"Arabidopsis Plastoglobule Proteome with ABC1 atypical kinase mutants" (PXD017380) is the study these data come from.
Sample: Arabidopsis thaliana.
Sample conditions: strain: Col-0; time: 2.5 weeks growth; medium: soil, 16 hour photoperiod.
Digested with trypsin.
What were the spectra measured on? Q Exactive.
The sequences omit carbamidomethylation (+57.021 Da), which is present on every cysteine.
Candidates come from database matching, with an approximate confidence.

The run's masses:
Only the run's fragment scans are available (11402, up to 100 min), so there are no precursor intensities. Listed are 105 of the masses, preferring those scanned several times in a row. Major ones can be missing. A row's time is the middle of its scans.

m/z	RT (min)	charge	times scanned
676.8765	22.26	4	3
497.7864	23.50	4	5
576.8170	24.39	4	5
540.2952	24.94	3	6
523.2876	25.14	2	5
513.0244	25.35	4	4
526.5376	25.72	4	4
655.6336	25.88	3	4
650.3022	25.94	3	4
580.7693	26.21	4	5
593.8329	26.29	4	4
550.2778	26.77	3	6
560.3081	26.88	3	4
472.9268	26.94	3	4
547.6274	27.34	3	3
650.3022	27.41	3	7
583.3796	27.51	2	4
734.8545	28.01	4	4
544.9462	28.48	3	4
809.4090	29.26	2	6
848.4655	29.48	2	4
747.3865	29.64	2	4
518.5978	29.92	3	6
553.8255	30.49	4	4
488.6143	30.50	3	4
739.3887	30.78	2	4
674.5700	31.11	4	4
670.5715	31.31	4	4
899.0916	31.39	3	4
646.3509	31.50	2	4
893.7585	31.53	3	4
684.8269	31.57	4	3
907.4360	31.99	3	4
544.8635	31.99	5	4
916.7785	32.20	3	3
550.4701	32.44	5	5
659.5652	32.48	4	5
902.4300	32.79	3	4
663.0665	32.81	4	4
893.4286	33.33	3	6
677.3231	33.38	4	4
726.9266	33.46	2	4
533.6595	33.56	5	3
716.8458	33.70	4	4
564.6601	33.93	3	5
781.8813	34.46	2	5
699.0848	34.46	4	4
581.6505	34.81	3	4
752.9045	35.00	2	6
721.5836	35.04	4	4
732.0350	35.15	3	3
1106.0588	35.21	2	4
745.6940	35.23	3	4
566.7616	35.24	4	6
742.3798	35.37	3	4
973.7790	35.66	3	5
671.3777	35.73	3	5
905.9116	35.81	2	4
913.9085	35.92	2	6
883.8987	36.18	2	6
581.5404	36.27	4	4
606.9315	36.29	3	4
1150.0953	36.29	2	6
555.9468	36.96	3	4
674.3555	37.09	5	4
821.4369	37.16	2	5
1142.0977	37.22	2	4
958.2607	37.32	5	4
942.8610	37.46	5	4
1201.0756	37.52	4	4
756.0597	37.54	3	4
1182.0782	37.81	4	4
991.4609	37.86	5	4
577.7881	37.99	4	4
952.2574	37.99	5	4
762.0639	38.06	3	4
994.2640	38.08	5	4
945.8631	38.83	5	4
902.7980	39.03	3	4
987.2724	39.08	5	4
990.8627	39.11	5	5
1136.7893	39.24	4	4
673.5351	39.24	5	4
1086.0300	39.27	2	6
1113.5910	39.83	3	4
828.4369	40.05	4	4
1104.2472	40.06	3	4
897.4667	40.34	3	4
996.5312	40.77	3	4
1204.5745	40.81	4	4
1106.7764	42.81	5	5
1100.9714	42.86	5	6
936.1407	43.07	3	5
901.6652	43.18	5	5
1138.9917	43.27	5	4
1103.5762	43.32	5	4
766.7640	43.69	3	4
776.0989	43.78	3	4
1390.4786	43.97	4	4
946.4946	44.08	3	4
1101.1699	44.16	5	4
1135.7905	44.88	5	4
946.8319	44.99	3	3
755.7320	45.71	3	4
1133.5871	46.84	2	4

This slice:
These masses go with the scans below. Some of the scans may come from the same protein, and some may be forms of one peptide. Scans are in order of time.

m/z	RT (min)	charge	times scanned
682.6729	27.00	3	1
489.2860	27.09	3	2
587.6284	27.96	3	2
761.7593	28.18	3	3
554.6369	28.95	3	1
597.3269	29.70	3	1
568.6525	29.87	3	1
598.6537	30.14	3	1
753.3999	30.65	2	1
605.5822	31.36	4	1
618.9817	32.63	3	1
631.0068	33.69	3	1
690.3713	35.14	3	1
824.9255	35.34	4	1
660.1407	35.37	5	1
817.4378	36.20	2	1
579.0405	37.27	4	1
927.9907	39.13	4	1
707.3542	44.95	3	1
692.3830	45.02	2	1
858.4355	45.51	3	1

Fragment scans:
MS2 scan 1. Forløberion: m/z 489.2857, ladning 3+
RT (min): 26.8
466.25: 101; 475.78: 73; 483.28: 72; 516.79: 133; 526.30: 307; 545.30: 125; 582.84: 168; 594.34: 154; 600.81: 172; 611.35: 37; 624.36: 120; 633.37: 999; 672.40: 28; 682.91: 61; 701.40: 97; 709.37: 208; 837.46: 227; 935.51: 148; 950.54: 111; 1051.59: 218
Fragment ions:
m/z 466.25: y4+
m/z 475.78: y8++
m/z 483.28: prec-H2O+++
m/z 526.30: y9++
m/z 582.84: y10++
m/z 594.34: y5+
m/z 624.36: y11-H2O++
m/z 633.37: y11++
m/z 682.91: y12++
m/z 709.37: y6+
m/z 837.46: y7+
m/z 950.54: y8+
m/z 1051.59: y9+
Leading candidate: TVTLTLKDKGFSR
Reliability: 0.99
Source protein: Phosphoglucan phosphatase DSP4, chloroplastic (DSP4, Q9FEB5)

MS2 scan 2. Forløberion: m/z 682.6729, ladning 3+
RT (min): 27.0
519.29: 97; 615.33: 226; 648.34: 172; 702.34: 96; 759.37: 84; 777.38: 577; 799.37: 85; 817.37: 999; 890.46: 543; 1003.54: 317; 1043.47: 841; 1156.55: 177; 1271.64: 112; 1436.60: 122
Fragment ions:
m/z 519.29: y4+
m/z 615.33: y10++
m/z 648.34: y5+
m/z 702.34: b6+
m/z 759.37: y6-H2O+
m/z 777.38: y6+
m/z 799.37: b7-H2O+
m/z 817.37: b7+
m/z 890.46: y7+
m/z 1003.54: y8+
m/z 1043.47: b9+
m/z 1156.55: b10+
Leading candidate: ERLSSEDPELLEEERSK
Reliability: 0.90
Source protein: Phosphoglucan phosphatase DSP4, chloroplastic (DSP4, Q9FEB5)

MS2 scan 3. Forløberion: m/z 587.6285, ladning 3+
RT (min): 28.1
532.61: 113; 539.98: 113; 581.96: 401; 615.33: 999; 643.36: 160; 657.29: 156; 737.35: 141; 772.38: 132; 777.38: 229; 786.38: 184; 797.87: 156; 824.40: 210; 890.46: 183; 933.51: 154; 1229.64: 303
Compared with scan 2, the neutral mass is about 285.13 Da lighter. The peaks in common include scan 2's y6+, y7+ and y10++.
Fragment ions:
m/z 581.96: prec-NH3+++
m/z 615.33: y10++
m/z 737.35: y12++
m/z 777.38: y6+
m/z 824.40: y14++
m/z 890.46: y7+
m/z 1229.64: y10+
Leading candidate: LSSEDPELLEEERSK
Reliability: 0.90
Source protein: Phosphoglucan phosphatase DSP4, chloroplastic (DSP4, Q9FEB5)

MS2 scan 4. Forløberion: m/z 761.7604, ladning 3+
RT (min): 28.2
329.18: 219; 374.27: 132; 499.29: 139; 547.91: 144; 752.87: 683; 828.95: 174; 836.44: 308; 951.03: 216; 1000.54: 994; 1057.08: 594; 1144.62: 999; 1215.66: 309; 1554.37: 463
Fragment ions:
m/z 329.18: int. LTN
m/z 499.29: b5+
m/z 836.44: y15++
m/z 1000.54: y18++
m/z 1057.08: y19++
m/z 1144.62: y10+
m/z 1215.66: y11+
Leading candidate: AVLTNIQAEKAPQEVTSEVKK
Reliability: 0.90
Source protein: Adenylate kinase 4 (ADK1, O82514)

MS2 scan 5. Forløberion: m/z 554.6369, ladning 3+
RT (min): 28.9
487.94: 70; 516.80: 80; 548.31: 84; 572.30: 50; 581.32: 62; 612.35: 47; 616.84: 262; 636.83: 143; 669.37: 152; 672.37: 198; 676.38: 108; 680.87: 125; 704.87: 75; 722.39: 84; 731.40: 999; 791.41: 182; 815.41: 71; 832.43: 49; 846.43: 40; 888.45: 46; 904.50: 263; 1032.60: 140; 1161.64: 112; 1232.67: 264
Fragment ions:
m/z 487.94: y12+++
m/z 516.80: y8++
m/z 581.32: y9++
m/z 616.84: y10++
m/z 672.37: y11-NH3++
m/z 676.38: y5+
m/z 680.87: y11++
m/z 722.39: y12-H2O++
m/z 731.40: y12++
m/z 791.41: y6+
m/z 904.50: y7+
m/z 1032.60: y8+
m/z 1161.64: y9+
m/z 1232.67: y10+
Leading candidate: TVTQAEKLDEMLKR
Reliability: 0.99
Source protein: Adenylate kinase 4 (ADK1, O82514)

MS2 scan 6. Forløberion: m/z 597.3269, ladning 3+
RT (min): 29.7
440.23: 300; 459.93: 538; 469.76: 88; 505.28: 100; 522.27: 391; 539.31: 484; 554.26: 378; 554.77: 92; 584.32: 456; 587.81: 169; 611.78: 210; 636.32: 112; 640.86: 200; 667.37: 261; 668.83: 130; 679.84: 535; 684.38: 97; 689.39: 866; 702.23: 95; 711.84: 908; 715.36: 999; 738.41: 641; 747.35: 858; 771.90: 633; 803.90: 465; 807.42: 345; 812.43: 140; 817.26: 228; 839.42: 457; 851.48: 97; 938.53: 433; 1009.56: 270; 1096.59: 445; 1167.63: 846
Fragment ions:
m/z 440.23: y4+
m/z 469.76: y9++
m/z 505.28: y10++
m/z 539.31: y5+
m/z 584.32: y12++
m/z 640.86: y13++
m/z 667.37: y6+
m/z 689.39: y14++
m/z 738.41: y7+
m/z 851.48: y8+
m/z 938.53: y9+
m/z 1009.56: y10+
m/z 1096.59: y11+
m/z 1167.63: y12+
Leading candidate: VDPTPIASASIAQVHGAR
Reliability: 0.99
Source protein: Uncharacterized aarF domain-containing protein kinase At5g05200, chloroplastic (At5g05200, Q9ASX5)

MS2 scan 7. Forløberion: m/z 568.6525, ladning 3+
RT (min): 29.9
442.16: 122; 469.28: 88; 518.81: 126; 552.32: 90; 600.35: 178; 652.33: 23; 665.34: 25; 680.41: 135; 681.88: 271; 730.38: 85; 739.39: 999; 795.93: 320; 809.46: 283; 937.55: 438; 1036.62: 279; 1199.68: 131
Fragment ions:
m/z 442.16: int. DYY
m/z 469.28: y7++
m/z 518.81: y8++
m/z 552.32: y4+
m/z 600.35: y9++
m/z 680.41: y5+
m/z 681.88: y10++
m/z 730.38: y11-H2O++
m/z 739.39: y11++
m/z 795.93: y12++
m/z 809.46: y6+
m/z 937.55: y7+
m/z 1036.62: y8+
m/z 1199.68: y9+
Leading candidate: LIDYYVKEKYTLR
Reliability: 0.99
Source protein: Sedoheptulose-1,7-bisphosphatase, chloroplastic (At3g55800, P46283)

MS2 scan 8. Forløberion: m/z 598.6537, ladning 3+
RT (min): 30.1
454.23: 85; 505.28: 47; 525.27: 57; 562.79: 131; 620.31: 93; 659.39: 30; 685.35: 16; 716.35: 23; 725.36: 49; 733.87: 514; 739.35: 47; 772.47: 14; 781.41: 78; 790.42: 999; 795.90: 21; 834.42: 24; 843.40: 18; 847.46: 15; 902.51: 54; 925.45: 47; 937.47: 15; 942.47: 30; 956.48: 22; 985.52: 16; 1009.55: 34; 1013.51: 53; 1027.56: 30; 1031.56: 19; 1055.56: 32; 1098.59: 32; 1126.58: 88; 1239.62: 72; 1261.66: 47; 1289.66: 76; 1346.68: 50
Fragment ions:
m/z 454.23: y4+
m/z 505.28: y9++
m/z 525.27: y5+
m/z 562.79: y10++
m/z 620.31: y11++
m/z 725.36: y13-NH3++
m/z 733.87: y13++
m/z 781.41: y14-H2O++
m/z 790.42: y14++
m/z 1009.55: y9+
m/z 1239.62: y11+
Leading candidate: TIINLDDRTQVAYGSK
Reliability: 0.90
Source protein: Sedoheptulose-1,7-bisphosphatase, chloroplastic (At3g55800, P46283)

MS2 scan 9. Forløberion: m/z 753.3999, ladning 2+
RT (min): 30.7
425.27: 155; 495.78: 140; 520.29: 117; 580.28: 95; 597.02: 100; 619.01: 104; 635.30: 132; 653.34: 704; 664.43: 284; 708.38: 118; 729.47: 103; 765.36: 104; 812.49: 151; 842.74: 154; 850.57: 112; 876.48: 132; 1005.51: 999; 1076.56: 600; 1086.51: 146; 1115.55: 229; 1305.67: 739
Compared with scan 5, the neutral mass is about 156.10 Da lighter. Shifted by that mass, divided by the ion's charge: that scan's y5+ to 520.29 (y4+ here), y6+ to 635.30 (y5+ here), y8+ to 876.48 (y7+ here), y10+ to 1076.56 (y9+ here), y12++ to 653.34 (y11++ here).
Fragment ions:
m/z 520.29: y4+
m/z 635.30: y5+
m/z 653.34: y11++
m/z 876.48: y7+
m/z 1076.56: y9+
m/z 1115.55: b10+
m/z 1305.67: y11+
Leading candidate: TVTQAEKLDEMLK
Reliability: 0.99
Source protein: Adenylate kinase 4 (ADK1, O82514)

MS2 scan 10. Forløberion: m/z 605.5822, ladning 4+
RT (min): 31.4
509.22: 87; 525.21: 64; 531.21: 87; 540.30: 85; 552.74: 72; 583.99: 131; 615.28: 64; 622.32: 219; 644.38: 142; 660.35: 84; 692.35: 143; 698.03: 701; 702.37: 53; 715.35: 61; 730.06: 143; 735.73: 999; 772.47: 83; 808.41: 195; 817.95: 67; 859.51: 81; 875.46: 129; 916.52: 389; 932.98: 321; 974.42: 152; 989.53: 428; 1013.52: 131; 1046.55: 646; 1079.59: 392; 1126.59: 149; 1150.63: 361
Compared with scan 8, this peptide measures about 625.36 Da heavier. Moved by the same mass, divided by the ion's charge: that scan's y4+ to 1079.59 (y9+ here), y5+ to 1150.63 (y10+ here), y9++ to 817.95 (y14++ here), y10++ to 875.46 (y15++ here), y11++ to 932.98 (y16++ here).
Fragment ions:
m/z 540.30: y9++
m/z 583.99: y15+++
m/z 622.32: y16+++
m/z 644.38: y5+
m/z 698.03: y18+++
m/z 735.73: y19+++
m/z 772.47: y6+
m/z 817.95: y14++
m/z 859.51: y7+
m/z 875.46: y15++
m/z 916.52: y8+
m/z 932.98: y16++
m/z 989.53: y17++
m/z 1046.55: y18++
m/z 1079.59: y9+
m/z 1150.63: y10+
Leading candidate: TIINLDDRTQVAYGSKNEIIR
Reliability: 0.99
Source protein: Sedoheptulose-1,7-bisphosphatase, chloroplastic (At3g55800, P46283)

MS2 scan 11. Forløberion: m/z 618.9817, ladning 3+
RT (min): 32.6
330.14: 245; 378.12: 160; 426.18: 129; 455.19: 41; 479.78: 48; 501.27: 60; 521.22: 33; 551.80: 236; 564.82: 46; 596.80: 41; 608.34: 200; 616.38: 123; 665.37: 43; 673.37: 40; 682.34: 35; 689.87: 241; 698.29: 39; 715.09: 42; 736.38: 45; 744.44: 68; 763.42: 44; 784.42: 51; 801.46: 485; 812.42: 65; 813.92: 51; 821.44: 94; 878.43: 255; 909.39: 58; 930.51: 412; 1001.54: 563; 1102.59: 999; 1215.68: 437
Fragment ions:
m/z 501.27: y9++
m/z 551.80: y10++
m/z 608.34: y11++
m/z 616.38: y5+
m/z 689.87: y12++
m/z 744.44: y6+
m/z 763.42: y13++
m/z 801.46: y7+
m/z 812.42: y14-NH3++
m/z 878.43: y15++
m/z 930.51: y8+
m/z 1001.54: y9+
m/z 1102.59: y10+
m/z 1215.68: y11+
Leading candidate: VDDFYLTAEGQAELRK
Reliability: 0.99
Source protein: D-glycerate 3-kinase, chloroplastic (GLYK, Q944I4)

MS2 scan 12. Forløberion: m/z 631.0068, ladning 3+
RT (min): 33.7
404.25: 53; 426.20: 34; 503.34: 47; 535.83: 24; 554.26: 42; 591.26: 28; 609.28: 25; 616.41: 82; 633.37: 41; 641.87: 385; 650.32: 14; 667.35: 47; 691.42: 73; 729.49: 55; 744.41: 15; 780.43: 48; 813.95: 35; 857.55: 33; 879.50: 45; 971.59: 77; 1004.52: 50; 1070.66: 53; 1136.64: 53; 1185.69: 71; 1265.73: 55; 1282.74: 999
Fragment ions:
m/z 404.25: y3+
m/z 535.83: y9++
m/z 554.26: int. PDVNQ
m/z 591.26: b6-H2O+
m/z 616.41: y5+
m/z 633.37: y11-NH3++
m/z 641.87: y11++
m/z 667.35: int. PDVNQI
m/z 691.42: y12++
m/z 729.49: y6+
m/z 813.95: y15++
m/z 857.55: y7+
m/z 971.59: y8+
m/z 1070.66: y9+
m/z 1185.69: y10+
m/z 1265.73: y11-NH3+
m/z 1282.74: y11+
Leading candidate: YTGGMVPDVNQIIVKEK
Reliability: 0.99
Source protein: Sedoheptulose-1,7-bisphosphatase, chloroplastic (At3g55800, P46283)

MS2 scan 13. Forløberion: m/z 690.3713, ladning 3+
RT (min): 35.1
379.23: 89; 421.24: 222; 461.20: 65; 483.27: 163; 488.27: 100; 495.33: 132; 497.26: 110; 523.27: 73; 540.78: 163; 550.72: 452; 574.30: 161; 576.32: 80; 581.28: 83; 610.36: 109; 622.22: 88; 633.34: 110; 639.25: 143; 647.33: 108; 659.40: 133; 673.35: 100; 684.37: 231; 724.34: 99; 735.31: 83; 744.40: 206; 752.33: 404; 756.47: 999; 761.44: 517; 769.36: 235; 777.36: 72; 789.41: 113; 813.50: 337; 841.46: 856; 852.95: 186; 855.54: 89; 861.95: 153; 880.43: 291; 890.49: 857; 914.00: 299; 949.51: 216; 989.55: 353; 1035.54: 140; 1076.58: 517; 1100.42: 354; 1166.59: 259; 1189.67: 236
Fragment ions:
m/z 497.26: b10++
m/z 540.78: b11++
m/z 622.22: b7-NH3+
m/z 633.34: y18+++
m/z 639.25: b7+
m/z 684.37: prec-H2O+++
m/z 724.34: a8+
m/z 735.31: b8-NH3+
m/z 744.40: y7-NH3+
m/z 752.33: b8+
m/z 761.44: y7+
m/z 861.95: b17++
m/z 880.43: b9+
m/z 890.49: y8+
m/z 914.00: y17++
m/z 949.51: y18++
m/z 989.55: y9+
m/z 1076.58: y10+
m/z 1189.67: y11+
Leading candidate: GNAGSHDLKLSVETLEALSK
Reliability: 0.99
Source protein: D-glycerate 3-kinase, chloroplastic (GLYK, Q944I4)

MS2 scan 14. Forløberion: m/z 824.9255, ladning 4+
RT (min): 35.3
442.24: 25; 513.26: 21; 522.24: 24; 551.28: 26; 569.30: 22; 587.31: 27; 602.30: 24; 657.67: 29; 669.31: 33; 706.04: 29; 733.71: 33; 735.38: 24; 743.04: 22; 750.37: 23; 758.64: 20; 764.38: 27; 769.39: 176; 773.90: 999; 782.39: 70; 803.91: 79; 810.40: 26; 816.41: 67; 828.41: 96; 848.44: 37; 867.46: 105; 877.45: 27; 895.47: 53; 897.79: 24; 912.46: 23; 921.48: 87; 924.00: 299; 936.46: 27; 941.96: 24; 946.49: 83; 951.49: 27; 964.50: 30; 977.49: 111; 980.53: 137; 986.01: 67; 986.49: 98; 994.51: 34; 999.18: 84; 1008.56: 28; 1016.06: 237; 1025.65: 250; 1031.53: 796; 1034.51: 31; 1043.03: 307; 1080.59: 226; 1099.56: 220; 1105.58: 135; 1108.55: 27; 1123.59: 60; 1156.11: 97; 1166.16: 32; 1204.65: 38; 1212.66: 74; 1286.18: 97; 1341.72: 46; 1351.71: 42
Fragment ions:
m/z 735.38: y13++
m/z 773.90: y27++++
m/z 828.41: y14++
m/z 848.44: y8+
m/z 912.46: y16-NH3++
m/z 946.49: y24+++
m/z 977.49: y9+
m/z 986.49: b9+
m/z 999.18: y26+++
m/z 1031.53: y27+++
m/z 1034.51: y18-NH3++
m/z 1043.03: y18++
m/z 1099.56: b10+
m/z 1105.58: y10+
m/z 1156.11: y20++
m/z 1204.65: y11+
m/z 1212.66: b11+
m/z 1286.18: y22++
m/z 1341.72: y12+
Leading candidate: GFPGTHEFLLLDEGKWQHVKETTEIAEGK
Reliability: 0.99
Source protein: Sedoheptulose-1,7-bisphosphatase, chloroplastic (At3g55800, P46283)

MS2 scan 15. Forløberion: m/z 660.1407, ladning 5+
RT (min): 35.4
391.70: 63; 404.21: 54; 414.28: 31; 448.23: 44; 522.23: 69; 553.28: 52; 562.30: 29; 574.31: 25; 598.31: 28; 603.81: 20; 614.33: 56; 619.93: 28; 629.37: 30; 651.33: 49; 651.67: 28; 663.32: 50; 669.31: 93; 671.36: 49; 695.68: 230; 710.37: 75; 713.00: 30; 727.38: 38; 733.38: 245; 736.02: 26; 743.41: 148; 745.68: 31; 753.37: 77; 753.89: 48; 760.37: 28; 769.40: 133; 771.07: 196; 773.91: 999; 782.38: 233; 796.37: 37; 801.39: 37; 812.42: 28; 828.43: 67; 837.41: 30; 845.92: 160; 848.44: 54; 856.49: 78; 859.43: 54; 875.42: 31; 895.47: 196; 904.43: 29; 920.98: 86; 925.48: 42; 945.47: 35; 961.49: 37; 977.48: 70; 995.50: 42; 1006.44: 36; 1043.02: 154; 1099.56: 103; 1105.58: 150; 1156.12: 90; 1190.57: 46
The same neutral mass as scan 14, at another charge and at about the same time. The peaks in common include scan 14's b10+, y8+, y9+, y10+, y14++, y18++ and y20++.
Fragment ions:
m/z 404.21: y4+
m/z 522.23: int. PGTHE
m/z 614.33: y16+++
m/z 669.31: int. PGTHEF
m/z 671.36: y12++
m/z 695.68: y18+++
m/z 733.38: y19+++
m/z 771.07: y20+++
m/z 812.42: b15-H2O++
m/z 828.43: y14++
m/z 848.44: y8+
m/z 920.98: y16++
m/z 977.48: y9+
m/z 1043.02: y18++
m/z 1099.56: b10+
m/z 1105.58: y10+
m/z 1156.12: y20++
Leading candidate: GFPGTHEFLLLDEGKWQHVKETTEIAEGK
Reliability: 0.90
Source protein: Sedoheptulose-1,7-bisphosphatase, chloroplastic (At3g55800, P46283)

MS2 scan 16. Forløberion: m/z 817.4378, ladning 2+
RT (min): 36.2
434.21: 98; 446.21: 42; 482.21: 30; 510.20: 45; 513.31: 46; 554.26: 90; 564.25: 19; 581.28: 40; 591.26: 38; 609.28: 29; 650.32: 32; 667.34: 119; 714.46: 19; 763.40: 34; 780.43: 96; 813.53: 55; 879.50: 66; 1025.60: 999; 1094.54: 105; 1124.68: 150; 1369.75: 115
Against scan 12, the neutral mass is about 257.14 Da lighter. Shifted by that mass, divided by the ion's charge: scan 12's y8+ to 714.46 (y6+ here), y9+ to 813.53 (y7+ here), y11+ to 1025.60 (y9+ here), y11++ to 513.31 (y9++ here).
Fragment ions:
m/z 482.21: a5+
m/z 510.20: b5+
m/z 513.31: y9++
m/z 554.26: int. PDVNQ
m/z 581.28: a6+
m/z 591.26: b6-H2O+
m/z 609.28: b6+
m/z 714.46: y6+
m/z 813.53: y7+
m/z 1025.60: y9+
m/z 1124.68: y10+
m/z 1369.75: y13+
Leading candidate: YTGGMVPDVNQIIVK
Reliability: 0.90
Source protein: Sedoheptulose-1,7-bisphosphatase, chloroplastic (At3g55800, P46283)

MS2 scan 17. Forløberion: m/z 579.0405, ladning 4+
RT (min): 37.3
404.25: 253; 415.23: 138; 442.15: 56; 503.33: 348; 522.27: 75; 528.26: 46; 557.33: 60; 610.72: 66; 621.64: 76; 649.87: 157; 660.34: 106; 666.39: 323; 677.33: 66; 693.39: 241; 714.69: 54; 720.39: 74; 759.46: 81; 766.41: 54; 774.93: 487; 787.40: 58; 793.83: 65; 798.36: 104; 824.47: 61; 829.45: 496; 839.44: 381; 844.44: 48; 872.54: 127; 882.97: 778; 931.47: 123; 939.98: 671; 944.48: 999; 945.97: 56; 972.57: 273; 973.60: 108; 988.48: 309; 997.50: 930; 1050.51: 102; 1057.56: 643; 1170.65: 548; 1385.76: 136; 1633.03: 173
Fragment ions:
m/z 404.25: y3+
m/z 415.23: y6++
m/z 649.87: y10++
m/z 666.39: y5+
m/z 693.39: y11++
m/z 766.41: y12-NH3++
m/z 774.93: y12++
m/z 829.45: y6+
m/z 839.44: y13++
m/z 882.97: y14++
m/z 931.47: y15-NH3++
m/z 939.98: y15++
m/z 944.48: y7+
m/z 997.50: y16++
m/z 1057.56: y8+
m/z 1170.65: y9+
Leading candidate: ATFDNSEYSKLIDYYVKEK
Reliability: 0.99
Source protein: Sedoheptulose-1,7-bisphosphatase, chloroplastic (At3g55800, P46283)

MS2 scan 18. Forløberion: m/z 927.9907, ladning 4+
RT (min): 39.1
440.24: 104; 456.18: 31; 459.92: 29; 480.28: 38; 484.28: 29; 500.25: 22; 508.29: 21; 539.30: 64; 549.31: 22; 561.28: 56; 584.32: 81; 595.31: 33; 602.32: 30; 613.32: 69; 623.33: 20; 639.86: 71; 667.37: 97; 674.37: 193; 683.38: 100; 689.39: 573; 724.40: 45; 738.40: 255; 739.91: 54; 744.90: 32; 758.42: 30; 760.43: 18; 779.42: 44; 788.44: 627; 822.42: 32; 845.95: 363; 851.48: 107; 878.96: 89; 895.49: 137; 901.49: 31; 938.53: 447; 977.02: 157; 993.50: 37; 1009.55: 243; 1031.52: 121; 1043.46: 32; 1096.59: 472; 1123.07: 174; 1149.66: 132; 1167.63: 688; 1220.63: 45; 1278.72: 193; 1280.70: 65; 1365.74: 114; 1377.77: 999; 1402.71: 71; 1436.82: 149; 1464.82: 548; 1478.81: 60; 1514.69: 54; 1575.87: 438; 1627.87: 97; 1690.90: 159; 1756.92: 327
Relative to scan 6, the neutral mass is about 1918.97 Da heavier. Shared peaks include that scan's y7+, y8+, y9+, y10+, y11+, y12+, y12++ and y14++.
Fragment ions:
m/z 440.24: y4+
m/z 456.18: int. YEY
m/z 459.92: y14+++
m/z 480.28: int. PTPIA
m/z 484.28: b4+
m/z 539.30: y5+
m/z 584.32: y12++
m/z 595.31: b5-H2O+
m/z 613.32: b5+
m/z 639.86: b11++
m/z 667.37: y6+
m/z 674.37: b12-H2O++
m/z 683.38: b12++
m/z 689.39: y14++
m/z 724.40: b13-NH3++
m/z 738.40: y7+
m/z 739.91: y15++
m/z 779.42: y16-H2O++
m/z 788.44: y16++
m/z 845.95: y17++
m/z 851.48: y8+
m/z 878.96: b15++
m/z 895.49: y18++
m/z 938.53: y9+
m/z 977.02: y19++
m/z 1009.55: y10+
m/z 1096.59: y11+
m/z 1123.07: y21++
m/z 1149.66: b10+
m/z 1167.63: y12+
m/z 1278.72: b11+
m/z 1280.70: y13+
m/z 1365.74: b12+
m/z 1377.77: y14+
m/z 1436.82: a13+
m/z 1464.82: b13+
m/z 1478.81: y15+
m/z 1575.87: y16+
m/z 1627.87: b14+
m/z 1690.90: y17+
m/z 1756.92: b15+
Leading candidate: ILQEELGRPIESVYEYVDPTPIASASIAQVHGAR
Reliability: 0.99
Source protein: Uncharacterized aarF domain-containing protein kinase At5g05200, chloroplastic (At5g05200, Q9ASX5)

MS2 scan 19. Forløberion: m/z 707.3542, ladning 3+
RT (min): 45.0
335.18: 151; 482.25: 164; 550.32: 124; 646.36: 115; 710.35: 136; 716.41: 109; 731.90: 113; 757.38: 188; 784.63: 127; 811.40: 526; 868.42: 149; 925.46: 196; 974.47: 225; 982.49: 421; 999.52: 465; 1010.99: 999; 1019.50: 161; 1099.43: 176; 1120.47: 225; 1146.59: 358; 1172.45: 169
Fragment ions:
m/z 482.25: y4+
m/z 710.35: y6+
m/z 757.38: b7+
m/z 811.40: y7+
m/z 868.42: y14++
m/z 974.47: y8+
m/z 982.49: y16++
m/z 999.52: b9+
m/z 1010.99: y17++
m/z 1146.59: b10+
Leading candidate: VGDLDRTIEFYTEVFGMK
Reliability: 0.99
Source protein: Lactoylglutathione lyase GLX1 (GLX1, O65398)

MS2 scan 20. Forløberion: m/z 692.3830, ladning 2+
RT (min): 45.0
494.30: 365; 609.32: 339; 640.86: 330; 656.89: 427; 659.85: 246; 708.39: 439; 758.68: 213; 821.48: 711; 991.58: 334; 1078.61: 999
Fragment ions:
m/z 494.30: y4+
m/z 609.32: y5+
m/z 708.39: y6+
m/z 821.48: y7+
m/z 991.58: y9+
m/z 1078.61: y10+
Leading candidate: TGFSGILVDLFSK
Reliability: 0.99
Source protein: S-adenosyl-L-methionine-dependent methyltransferases superfamily protein (At5g63100, A0A654GDJ5)

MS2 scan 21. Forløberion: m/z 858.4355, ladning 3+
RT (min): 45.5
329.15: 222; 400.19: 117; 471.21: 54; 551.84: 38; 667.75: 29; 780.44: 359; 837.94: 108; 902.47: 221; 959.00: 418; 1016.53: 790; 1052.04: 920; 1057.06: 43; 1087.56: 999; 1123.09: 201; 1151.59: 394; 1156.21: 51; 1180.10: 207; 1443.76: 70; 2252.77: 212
Fragment ions:
m/z 329.15: b4+
m/z 400.19: b5+
m/z 780.44: y13++
m/z 837.94: y14++
m/z 902.47: y15++
m/z 959.00: y16++
m/z 1016.53: y17++
m/z 1052.04: y18++
m/z 1087.56: y19++
m/z 1123.09: y20++
m/z 1151.59: y21++
m/z 1180.10: y22++
m/z 1443.76: y12-NH3+
Leading candidate: (ac)-ATGGAAADLEDVQTVDLMSELLRR
Reliability: 0.90
Source protein: Adenylate kinase 4 (ADK1, O82514)

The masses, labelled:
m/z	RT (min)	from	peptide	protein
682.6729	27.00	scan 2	ERLSSEDPELLEEERSK	DSP4
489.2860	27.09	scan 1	TVTLTLKDKGFSR	DSP4
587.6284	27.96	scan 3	LSSEDPELLEEERSK	DSP4
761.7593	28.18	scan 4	AVLTNIQAEKAPQEVTSEVKK	ADK1
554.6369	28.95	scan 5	TVTQAEKLDEMLKR	ADK1
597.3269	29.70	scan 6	VDPTPIASASIAQVHGAR	At5g05200
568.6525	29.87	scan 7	LIDYYVKEKYTLR	At3g55800
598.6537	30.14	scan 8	TIINLDDRTQVAYGSK	At3g55800
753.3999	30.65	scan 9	TVTQAEKLDEMLK	ADK1
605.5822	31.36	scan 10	TIINLDDRTQVAYGSKNEIIR	At3g55800
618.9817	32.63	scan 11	VDDFYLTAEGQAELRK	GLYK
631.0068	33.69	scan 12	YTGGMVPDVNQIIVKEK	At3g55800
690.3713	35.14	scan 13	GNAGSHDLKLSVETLEALSK	GLYK
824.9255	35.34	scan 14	GFPGTHEFLLLDEGKWQHVKETTEIAEGK	At3g55800
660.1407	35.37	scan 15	GFPGTHEFLLLDEGKWQHVKETTEIAEGK	At3g55800
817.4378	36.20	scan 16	YTGGMVPDVNQIIVK	At3g55800
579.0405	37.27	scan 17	ATFDNSEYSKLIDYYVKEK	At3g55800
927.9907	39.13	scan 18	ILQEELGRPIESVYEYVDPTPIASASIAQVHGAR	At5g05200
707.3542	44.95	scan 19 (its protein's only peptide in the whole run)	VGDLDRTIEFYTEVFGMK	GLX1 (rests on one peptide)
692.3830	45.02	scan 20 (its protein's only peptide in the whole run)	TGFSGILVDLFSK	S-adenosyl-L-methionine-dependent methyltransferases superfamily protein (A0A654GDJ5) (rests on one peptide)
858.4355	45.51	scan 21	(ac)-ATGGAAADLEDVQTVDLMSELLRR	ADK1

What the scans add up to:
- Scans 1, 2 and 3: 3 peptides of Phosphoglucan phosphatase DSP4, chloroplastic (DSP4, Q9FEB5). These scans cover residues 256-268 and 350-366 of its 379 residues.
- Scans 4, 5, 9 and 21: 4 peptides of Adenylate kinase 4 (ADK1, O82514). These scans cover residues 2-25, 122-135 and 223-243 of its 246 residues.
- Scans 6 and 18: 2 peptides of Uncharacterized aarF domain-containing protein kinase At5g05200, chloroplastic (At5g05200, Q9ASX5). These scans cover residues 180-213 of its 540 residues.
- Scans 7, 8, 10, 12, 14, 15, 16 and 17: 7 peptides of Sedoheptulose-1,7-bisphosphatase, chloroplastic (At3g55800, P46283). These scans cover residues 231-259, 268-307 and 353-373 of its 393 residues.
- Scans 11 and 13: 2 peptides of D-glycerate 3-kinase, chloroplastic (GLYK, Q944I4). These scans cover residues 244-259 and 271-290 of its 456 residues.